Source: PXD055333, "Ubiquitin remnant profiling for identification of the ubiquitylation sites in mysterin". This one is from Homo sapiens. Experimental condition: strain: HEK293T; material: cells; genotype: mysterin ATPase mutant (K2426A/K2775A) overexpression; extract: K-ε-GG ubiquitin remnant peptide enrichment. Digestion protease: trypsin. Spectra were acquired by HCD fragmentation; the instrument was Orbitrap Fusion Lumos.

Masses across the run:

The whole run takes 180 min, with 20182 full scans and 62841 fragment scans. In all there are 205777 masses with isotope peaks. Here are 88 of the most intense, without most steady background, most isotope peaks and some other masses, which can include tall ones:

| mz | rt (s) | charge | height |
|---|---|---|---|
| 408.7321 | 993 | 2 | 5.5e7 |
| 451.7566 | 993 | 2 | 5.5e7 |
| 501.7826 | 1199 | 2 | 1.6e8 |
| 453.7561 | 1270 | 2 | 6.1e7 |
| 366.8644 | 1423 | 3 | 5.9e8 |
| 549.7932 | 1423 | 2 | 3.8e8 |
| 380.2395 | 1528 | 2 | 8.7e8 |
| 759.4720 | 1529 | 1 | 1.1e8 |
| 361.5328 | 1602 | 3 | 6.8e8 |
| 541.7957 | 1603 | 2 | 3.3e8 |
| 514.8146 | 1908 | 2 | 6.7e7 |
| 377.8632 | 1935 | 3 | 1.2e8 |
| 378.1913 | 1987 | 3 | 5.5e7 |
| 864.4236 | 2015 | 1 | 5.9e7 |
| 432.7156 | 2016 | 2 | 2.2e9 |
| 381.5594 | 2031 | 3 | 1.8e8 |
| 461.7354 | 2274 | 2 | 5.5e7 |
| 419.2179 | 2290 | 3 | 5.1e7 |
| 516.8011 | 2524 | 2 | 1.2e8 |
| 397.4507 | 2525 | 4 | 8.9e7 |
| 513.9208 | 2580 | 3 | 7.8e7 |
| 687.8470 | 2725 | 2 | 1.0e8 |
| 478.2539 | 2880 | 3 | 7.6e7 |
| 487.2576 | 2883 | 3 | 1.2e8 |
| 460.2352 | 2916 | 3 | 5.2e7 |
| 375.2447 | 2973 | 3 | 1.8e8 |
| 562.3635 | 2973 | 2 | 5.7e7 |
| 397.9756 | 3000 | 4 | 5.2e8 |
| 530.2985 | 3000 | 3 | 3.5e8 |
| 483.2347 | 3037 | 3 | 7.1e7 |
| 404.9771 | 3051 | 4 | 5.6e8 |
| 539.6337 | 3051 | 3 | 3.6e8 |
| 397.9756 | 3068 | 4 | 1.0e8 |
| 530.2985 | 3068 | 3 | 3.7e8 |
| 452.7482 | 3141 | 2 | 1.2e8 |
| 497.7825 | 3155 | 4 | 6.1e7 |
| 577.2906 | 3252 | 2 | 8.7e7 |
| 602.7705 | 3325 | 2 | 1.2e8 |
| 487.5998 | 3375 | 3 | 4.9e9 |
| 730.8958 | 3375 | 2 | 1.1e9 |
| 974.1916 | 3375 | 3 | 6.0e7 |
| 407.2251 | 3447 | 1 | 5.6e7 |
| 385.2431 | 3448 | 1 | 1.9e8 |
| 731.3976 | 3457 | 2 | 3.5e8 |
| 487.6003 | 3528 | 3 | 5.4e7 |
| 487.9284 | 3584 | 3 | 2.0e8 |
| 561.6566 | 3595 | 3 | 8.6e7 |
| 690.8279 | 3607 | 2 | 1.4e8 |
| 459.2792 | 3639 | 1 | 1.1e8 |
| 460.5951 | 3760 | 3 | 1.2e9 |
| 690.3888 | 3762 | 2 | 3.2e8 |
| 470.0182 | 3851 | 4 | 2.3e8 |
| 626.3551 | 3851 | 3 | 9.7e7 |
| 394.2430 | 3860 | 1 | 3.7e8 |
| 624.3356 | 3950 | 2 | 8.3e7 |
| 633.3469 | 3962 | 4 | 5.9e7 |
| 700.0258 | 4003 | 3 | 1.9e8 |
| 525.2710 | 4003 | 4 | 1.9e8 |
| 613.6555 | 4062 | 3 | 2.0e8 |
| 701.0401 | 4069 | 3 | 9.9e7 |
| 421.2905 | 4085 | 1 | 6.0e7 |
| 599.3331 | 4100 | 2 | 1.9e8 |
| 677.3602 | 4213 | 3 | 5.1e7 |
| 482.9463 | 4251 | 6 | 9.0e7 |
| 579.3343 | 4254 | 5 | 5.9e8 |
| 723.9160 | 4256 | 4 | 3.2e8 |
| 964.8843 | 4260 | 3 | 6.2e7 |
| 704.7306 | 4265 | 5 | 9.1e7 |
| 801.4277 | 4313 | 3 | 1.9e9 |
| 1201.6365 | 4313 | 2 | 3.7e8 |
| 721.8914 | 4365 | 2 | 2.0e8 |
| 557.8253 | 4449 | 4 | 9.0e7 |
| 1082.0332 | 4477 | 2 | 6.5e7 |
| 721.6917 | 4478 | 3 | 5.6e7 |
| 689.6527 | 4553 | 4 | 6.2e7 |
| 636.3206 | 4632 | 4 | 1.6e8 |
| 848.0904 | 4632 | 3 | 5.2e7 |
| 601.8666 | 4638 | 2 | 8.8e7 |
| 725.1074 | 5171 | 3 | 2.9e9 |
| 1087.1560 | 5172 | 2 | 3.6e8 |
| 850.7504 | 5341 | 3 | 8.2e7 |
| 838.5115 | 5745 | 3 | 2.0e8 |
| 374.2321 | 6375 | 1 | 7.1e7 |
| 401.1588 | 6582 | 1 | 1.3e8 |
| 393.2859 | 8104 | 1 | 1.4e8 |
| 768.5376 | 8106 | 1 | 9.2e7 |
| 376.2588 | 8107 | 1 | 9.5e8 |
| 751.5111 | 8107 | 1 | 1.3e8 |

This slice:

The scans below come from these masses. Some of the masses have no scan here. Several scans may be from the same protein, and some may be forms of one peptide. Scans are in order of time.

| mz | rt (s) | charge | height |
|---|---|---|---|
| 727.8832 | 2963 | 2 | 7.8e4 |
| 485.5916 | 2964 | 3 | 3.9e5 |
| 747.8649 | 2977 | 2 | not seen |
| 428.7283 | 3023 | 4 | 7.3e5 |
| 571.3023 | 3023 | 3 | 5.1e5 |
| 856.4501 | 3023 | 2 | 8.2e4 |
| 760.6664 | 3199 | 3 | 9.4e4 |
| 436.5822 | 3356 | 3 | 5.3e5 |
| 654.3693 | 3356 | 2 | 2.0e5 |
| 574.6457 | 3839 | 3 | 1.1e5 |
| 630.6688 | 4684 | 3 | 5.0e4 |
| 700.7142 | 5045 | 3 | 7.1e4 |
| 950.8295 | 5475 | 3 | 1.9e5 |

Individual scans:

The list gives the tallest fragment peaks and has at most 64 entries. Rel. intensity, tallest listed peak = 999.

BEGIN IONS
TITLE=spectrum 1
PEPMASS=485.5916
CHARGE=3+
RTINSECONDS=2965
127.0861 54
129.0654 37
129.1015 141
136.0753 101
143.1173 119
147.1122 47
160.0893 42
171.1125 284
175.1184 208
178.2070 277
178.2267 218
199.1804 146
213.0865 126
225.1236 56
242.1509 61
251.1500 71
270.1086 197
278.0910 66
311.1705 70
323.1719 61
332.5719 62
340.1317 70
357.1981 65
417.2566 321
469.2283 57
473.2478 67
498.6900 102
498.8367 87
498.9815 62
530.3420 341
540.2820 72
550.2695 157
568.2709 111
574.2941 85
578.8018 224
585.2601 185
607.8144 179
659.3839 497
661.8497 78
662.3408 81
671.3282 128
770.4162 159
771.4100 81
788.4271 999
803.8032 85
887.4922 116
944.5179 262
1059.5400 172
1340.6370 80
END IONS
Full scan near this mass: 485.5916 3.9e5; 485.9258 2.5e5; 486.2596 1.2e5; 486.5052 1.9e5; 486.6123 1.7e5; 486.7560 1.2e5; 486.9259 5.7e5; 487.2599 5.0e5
Potential peptides:
- LGAGPDGVEEIK[GG]R (99%)
From: Ribosomal protein S6 kinase alpha-3 (RPS6KA3, P51812)
Annotation: GA internal at 129.0654, a(2) at 143.1173, b(2) at 171.1125, y(1) at 175.1184, PD internal at 213.0865, b(3) at 242.1509, GPD internal at 270.1086, y(2) at 417.2566, y(3) at 530.3420, b(7)-H2O at 550.2695, b(7) at 568.2709, y(9)²⁺ at 578.8018, y(4) at 659.3839, y(12)-H2O²⁺ at 662.3408, y(5)-H2O at 770.4162, y(5)-NH3 at 771.4100, y(5) at 788.4271, y(6) at 887.4922, y(7) at 944.5179, y(8) at 1059.5400

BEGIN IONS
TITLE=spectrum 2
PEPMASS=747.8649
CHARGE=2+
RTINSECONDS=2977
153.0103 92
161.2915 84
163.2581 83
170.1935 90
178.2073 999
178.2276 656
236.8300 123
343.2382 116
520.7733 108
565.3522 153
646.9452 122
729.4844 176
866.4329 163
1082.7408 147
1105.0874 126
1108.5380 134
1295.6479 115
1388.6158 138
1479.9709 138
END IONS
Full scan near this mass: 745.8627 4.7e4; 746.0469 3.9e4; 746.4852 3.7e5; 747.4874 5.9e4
Potential peptides:
- EWAK[GG]STGYDPVK (60%)
- something else (40%)
From: SUMO-activating enzyme subunit 2 (UBA2, Q9UBT2), if the peptide is right
Annotation: y(3) at 343.2382, y(8) at 866.4329

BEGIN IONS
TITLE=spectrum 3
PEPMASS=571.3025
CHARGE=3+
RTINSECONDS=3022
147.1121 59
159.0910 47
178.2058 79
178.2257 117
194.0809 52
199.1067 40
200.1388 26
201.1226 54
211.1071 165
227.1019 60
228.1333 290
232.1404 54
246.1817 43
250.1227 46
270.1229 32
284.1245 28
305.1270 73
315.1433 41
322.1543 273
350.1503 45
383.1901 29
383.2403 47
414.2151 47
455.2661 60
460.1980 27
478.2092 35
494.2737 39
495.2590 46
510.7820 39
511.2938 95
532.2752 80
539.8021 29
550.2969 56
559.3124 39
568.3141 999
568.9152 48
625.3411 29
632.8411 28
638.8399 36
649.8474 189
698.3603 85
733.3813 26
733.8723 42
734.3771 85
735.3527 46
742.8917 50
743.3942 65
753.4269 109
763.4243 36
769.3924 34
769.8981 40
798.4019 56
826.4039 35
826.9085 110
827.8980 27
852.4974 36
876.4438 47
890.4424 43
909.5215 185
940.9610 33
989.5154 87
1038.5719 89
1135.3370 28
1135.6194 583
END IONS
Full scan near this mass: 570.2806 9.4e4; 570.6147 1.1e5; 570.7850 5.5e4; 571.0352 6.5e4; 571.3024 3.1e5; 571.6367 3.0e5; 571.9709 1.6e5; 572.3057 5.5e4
Potential peptides:
- VQWYPEGVK[GG]QHVK (99%)
From: (E3-independent) E2 ubiquitin-conjugating enzyme (UBE2O, Q9C0C9)
Annotation: y(1) at 147.1121, imm(W) at 159.0910, PE-CO internal at 199.1067, a(2) at 200.1388, b(2)-NH3 at 211.1071, PE internal at 227.1019, b(2) at 228.1333, y(2) at 246.1817, PEG internal at 284.1245, QW internal at 315.1433, WY-CO internal at 322.1543, WY internal at 350.1503, PEGV internal at 383.1901, y(3) at 383.2403, b(3) at 414.2151, y(7)²⁺ at 455.2661, QWY internal at 478.2092, y(4)-NH3 at 494.2737, y(8)-H2O²⁺ at 510.7820, y(4) at 511.2938, y(9)-H2O²⁺ at 559.3124, y(9)²⁺ at 568.3141, y(10)²⁺ at 649.8474, b(11)²⁺ at 733.8723, y(11)-NH3²⁺ at 734.3771, y(11)²⁺ at 742.8917, y(11)²⁺ iso1 at 743.3942, y(5) at 753.4269, y(12)-NH3²⁺ at 798.4019, y(6) at 852.4974, y(7) at 909.5215, y(8) at 1038.5719, y(9) at 1135.6194

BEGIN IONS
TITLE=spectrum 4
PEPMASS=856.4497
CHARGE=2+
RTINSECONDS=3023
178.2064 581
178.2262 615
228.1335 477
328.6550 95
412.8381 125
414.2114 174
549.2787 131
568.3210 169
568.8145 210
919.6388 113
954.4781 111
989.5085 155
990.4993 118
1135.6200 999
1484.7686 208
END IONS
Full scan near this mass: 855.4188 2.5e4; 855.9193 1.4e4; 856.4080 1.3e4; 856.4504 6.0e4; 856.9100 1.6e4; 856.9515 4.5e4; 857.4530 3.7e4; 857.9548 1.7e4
Same neutral mass as scan 3, at another charge and at about the same time. Shared peaks include that scan's b(2), b(3), y(9) and y(9)²⁺.
Potential peptides:
- VQWYPEGVK[GG]QHVK (85%)
- something else (15%)
From: (E3-independent) E2 ubiquitin-conjugating enzyme (UBE2O, Q9C0C9)
Annotation: b(2) at 228.1335, b(3) at 414.2114, y(9)²⁺ at 568.3210, y(9) at 1135.6200, y(11) at 1484.7686

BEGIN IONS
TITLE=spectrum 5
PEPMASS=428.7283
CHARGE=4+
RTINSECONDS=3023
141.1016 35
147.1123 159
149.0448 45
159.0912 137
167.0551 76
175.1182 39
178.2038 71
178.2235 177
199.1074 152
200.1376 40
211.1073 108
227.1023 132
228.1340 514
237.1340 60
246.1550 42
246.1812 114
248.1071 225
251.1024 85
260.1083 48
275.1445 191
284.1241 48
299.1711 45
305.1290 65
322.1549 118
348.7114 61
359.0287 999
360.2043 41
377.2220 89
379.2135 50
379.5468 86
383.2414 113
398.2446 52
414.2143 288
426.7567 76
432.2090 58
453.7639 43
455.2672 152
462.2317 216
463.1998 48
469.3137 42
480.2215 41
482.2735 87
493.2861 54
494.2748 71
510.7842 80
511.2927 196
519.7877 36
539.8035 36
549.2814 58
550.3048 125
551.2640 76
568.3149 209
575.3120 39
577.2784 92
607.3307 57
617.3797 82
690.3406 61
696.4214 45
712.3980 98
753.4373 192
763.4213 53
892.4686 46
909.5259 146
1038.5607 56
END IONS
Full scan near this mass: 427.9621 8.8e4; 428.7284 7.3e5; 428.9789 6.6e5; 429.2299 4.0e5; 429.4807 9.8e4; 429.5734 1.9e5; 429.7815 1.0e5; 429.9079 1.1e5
Same neutral mass as scan 4, in a different charge state and at about the same time. Recurring here: scan 4's b(2), b(3) and y(9)²⁺.
Potential peptides:
- VQWYPEGVK[GG]QHVK (99%)
From: (E3-independent) E2 ubiquitin-conjugating enzyme (UBE2O, Q9C0C9)
Annotation: y(1) at 147.1123, imm(W) at 159.0912, PE-CO internal at 199.1074, a(2) at 200.1376, b(2)-NH3 at 211.1073, PE internal at 227.1023, b(2) at 228.1340, HV internal at 237.1340, y(2) at 246.1812, PEG internal at 284.1241, y(5)²⁺ at 377.2220, y(9)³⁺ at 379.2135, y(3) at 383.2414, b(3) at 414.2143, y(6)²⁺ at 426.7567, y(7)²⁺ at 455.2672, y(4)-H2O at 493.2861, y(4)-NH3 at 494.2748, y(8)-H2O²⁺ at 510.7842, y(8)²⁺ at 519.7877, a(4) at 549.2814, y(9)²⁺ at 568.3149, b(4) at 577.2784, VK[GG]QH internal at 607.3307, y(5) at 753.4373, y(7) at 909.5259, y(8) at 1038.5607

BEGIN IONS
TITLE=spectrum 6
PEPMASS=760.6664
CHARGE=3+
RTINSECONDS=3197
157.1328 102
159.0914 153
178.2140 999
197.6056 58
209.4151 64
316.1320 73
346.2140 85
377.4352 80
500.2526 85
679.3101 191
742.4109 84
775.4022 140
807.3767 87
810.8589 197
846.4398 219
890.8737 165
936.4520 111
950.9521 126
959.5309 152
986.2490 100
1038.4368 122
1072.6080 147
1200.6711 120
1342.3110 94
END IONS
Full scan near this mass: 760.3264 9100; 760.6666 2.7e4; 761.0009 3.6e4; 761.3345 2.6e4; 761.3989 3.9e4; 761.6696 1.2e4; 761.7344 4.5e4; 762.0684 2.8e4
Potential peptides:
- IAWEC[Carbamidomethyl]PEK[GG]NC[Carbamidomethyl]AQGEGSMAK (90%)
From: (E3-independent) E2 ubiquitin-conjugating enzyme (UBE2O, Q9C0C9)
Annotation: a(2) at 157.1328, imm(W) at 159.0914, b(4) at 500.2526, y(7) at 679.3101, y(8) at 807.3767, y(14)²⁺ at 810.8589, y(15)²⁺ at 890.8737, y(10) at 1038.4368

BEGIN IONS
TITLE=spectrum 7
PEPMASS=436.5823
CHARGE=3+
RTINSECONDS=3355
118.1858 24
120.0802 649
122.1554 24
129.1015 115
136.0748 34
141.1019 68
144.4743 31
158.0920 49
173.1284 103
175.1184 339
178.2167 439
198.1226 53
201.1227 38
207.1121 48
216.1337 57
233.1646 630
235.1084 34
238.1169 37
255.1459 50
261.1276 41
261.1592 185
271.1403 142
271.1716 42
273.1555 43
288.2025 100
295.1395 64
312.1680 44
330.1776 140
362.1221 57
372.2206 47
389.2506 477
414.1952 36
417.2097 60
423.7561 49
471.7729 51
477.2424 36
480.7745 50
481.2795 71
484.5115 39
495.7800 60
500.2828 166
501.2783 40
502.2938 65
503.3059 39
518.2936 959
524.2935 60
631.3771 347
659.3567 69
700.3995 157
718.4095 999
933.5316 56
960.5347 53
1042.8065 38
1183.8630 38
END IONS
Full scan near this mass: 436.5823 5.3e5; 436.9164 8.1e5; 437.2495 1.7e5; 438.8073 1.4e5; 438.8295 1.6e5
Potential peptides:
- LFSK[GG]SIETLR (99%)
From: SUMO-activating enzyme subunit 2 (UBA2, Q9UBT2)
Annotation: imm(F) at 120.0802, y(1)-NH3 at 158.0920, SI-CO internal at 173.1284, y(1) at 175.1184, SI internal at 201.1227, FS-CO internal at 207.1121, a(2) at 233.1646, FS internal at 235.1084, b(2) at 261.1592, y(2) at 288.2025, b(3)-H2O at 330.1776, y(3)-NH3 at 372.2206, y(3) at 389.2506, SK[GG]S internal at 417.2097, y(7)-H2O²⁺ at 471.7729, FSK[GG] internal at 477.2424, y(7)²⁺ at 480.7745, y(4)-H2O at 500.2828, y(4) at 518.2936, y(8)²⁺ at 524.2935, y(5) at 631.3771, b(5)-H2O at 659.3567, y(6)-H2O at 700.3995, y(6) at 718.4095

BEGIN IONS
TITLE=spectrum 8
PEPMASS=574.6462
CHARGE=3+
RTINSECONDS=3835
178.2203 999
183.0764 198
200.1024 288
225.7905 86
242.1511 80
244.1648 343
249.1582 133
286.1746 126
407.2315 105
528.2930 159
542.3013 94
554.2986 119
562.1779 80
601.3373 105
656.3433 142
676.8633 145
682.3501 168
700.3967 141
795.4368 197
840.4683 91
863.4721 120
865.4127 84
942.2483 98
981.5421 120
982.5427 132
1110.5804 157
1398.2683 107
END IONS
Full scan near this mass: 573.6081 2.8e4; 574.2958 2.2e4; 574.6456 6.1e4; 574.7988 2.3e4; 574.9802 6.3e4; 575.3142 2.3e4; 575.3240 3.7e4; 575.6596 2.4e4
Potential peptides:
- AQVAK[GG]ESVLQFYPK (99%)
From: SUMO-activating enzyme subunit 2 (UBA2, Q9UBT2)
Annotation: b(2)-NH3 at 183.0764, b(2) at 200.1024, y(2) at 244.1648, y(3) at 407.2315, y(4) at 554.2986, y(10)²⁺ at 676.8633, y(5) at 682.3501, y(6) at 795.4368, y(8) at 981.5421, y(8) iso1 at 982.5427, y(9) at 1110.5804

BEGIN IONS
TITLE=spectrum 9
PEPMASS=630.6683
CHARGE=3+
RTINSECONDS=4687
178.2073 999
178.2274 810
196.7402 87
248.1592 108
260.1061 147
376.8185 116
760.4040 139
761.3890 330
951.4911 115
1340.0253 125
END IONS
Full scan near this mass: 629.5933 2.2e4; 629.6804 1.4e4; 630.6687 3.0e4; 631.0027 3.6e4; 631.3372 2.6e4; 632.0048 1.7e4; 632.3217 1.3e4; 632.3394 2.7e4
Potential peptides:
- VC[Carbamidomethyl]VSLLGTWIGK[GG]GTER (60%)
- something else (40%)
From: (E3-independent) E2 ubiquitin-conjugating enzyme (UBE2O, Q9C0C9), if the peptide is right
Annotation: b(2) at 260.1061, y(6) at 761.3890

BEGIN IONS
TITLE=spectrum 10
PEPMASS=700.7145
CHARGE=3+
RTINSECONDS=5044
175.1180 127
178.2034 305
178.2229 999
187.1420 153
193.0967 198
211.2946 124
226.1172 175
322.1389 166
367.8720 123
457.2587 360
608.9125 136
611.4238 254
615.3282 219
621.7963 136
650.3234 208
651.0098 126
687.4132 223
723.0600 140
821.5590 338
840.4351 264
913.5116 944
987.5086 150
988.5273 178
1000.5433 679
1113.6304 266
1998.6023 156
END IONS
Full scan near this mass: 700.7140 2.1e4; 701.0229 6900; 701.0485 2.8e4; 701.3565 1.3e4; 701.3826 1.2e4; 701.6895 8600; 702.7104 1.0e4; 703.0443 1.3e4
Potential peptides:
- AK[GG]LGMPQFLSPEAQSLLR (90%)
From: Ribosomal protein S6 kinase alpha-3 (RPS6KA3, P51812)
Annotation: y(1) at 175.1180, PQ internal at 226.1172, y(8)²⁺ at 457.2587, b(5) at 615.3282, y(6) at 687.4132, b(7) at 840.4351, y(8) at 913.5116, b(8) at 987.5086, y(9) at 1000.5433, y(10) at 1113.6304

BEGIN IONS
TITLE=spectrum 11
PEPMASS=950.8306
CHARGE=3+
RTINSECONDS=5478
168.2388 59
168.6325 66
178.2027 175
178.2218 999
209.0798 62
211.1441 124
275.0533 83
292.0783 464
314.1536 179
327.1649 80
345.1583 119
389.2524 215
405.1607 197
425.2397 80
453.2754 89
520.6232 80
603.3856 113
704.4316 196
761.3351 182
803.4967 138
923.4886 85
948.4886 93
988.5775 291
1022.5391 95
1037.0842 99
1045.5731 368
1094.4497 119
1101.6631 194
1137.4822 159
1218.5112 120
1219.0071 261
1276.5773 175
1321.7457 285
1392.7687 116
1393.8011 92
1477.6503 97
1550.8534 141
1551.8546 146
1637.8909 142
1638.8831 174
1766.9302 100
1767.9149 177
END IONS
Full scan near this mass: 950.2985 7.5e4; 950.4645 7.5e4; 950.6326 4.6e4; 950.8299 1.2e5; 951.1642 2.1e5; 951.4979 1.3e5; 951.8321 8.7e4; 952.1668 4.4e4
Potential peptides:
- MC[Carbamidomethyl]LAADVPLIESGTAGYLGQVTTIK[GG]K (98%)
From: SUMO-activating enzyme subunit 2 (UBA2, Q9UBT2)
Annotation: PL internal at 211.1441, b(2) at 292.0783, C[Carbamidomethyl]LA internal at 345.1583, y(2) at 389.2524, b(3) at 405.1607, DVPL internal at 425.2397, y(4) at 603.3856, y(5) at 704.4316, b(7) at 761.3351, y(6) at 803.4967, y(8) at 988.5775, y(19)²⁺ at 1045.5731, y(9) at 1101.6631, y(11) at 1321.7457, y(12) at 1392.7687, y(14) at 1550.8534, y(14) iso1 at 1551.8546, y(15) at 1637.8909, y(15) iso1 at 1638.8831, y(16) at 1766.9302

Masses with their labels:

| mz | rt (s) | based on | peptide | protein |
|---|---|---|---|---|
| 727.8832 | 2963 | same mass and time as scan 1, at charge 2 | LGAGPDGVEEIK[GG]R | RPS6KA3 |
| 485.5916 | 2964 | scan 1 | LGAGPDGVEEIK[GG]R | RPS6KA3 |
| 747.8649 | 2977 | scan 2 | EWAK[GG]STGYDPVK (uncertain) | UBA2, if the peptide is right |
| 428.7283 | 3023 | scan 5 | VQWYPEGVK[GG]QHVK | UBE2O |
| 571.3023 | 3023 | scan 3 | VQWYPEGVK[GG]QHVK | UBE2O |
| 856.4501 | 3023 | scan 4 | VQWYPEGVK[GG]QHVK | UBE2O |
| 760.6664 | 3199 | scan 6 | IAWEC[Carbamidomethyl]PEK[GG]NC[Carbamidomethyl]AQGEGSMAK | UBE2O |
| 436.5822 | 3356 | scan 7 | LFSK[GG]SIETLR | UBA2 |
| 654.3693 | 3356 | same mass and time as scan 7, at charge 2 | LFSK[GG]SIETLR | UBA2 |
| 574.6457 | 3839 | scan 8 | AQVAK[GG]ESVLQFYPK | UBA2 |
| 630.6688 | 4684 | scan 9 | VC[Carbamidomethyl]VSLLGTWIGK[GG]GTER (uncertain) | UBE2O, if the peptide is right |
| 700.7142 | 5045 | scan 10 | AK[GG]LGMPQFLSPEAQSLLR | RPS6KA3 |
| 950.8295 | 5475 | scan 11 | MC[Carbamidomethyl]LAADVPLIESGTAGYLGQVTTIK[GG]K | UBA2 |

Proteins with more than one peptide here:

- Scans 1 and 10: 2 peptides of Ribosomal protein S6 kinase alpha-3 (RPS6KA3, P51812). These scans cover residues 283-300 and 311-323 of its 740 residues.
- Scans 3, 4, 5 and 6: 2 peptides of (E3-independent) E2 ubiquitin-conjugating enzyme (UBE2O, Q9C0C9). These scans cover residues 124-136 and 366-384 of its 1292 residues. Scan 9 may belong here too.
- Scans 7, 8 and 11: 3 peptides of SUMO-activating enzyme subunit 2 (UBA2, Q9UBT2). These scans cover residues 73-86, 128-153 and 321-330 of its 640 residues. Scan 2 may belong here too.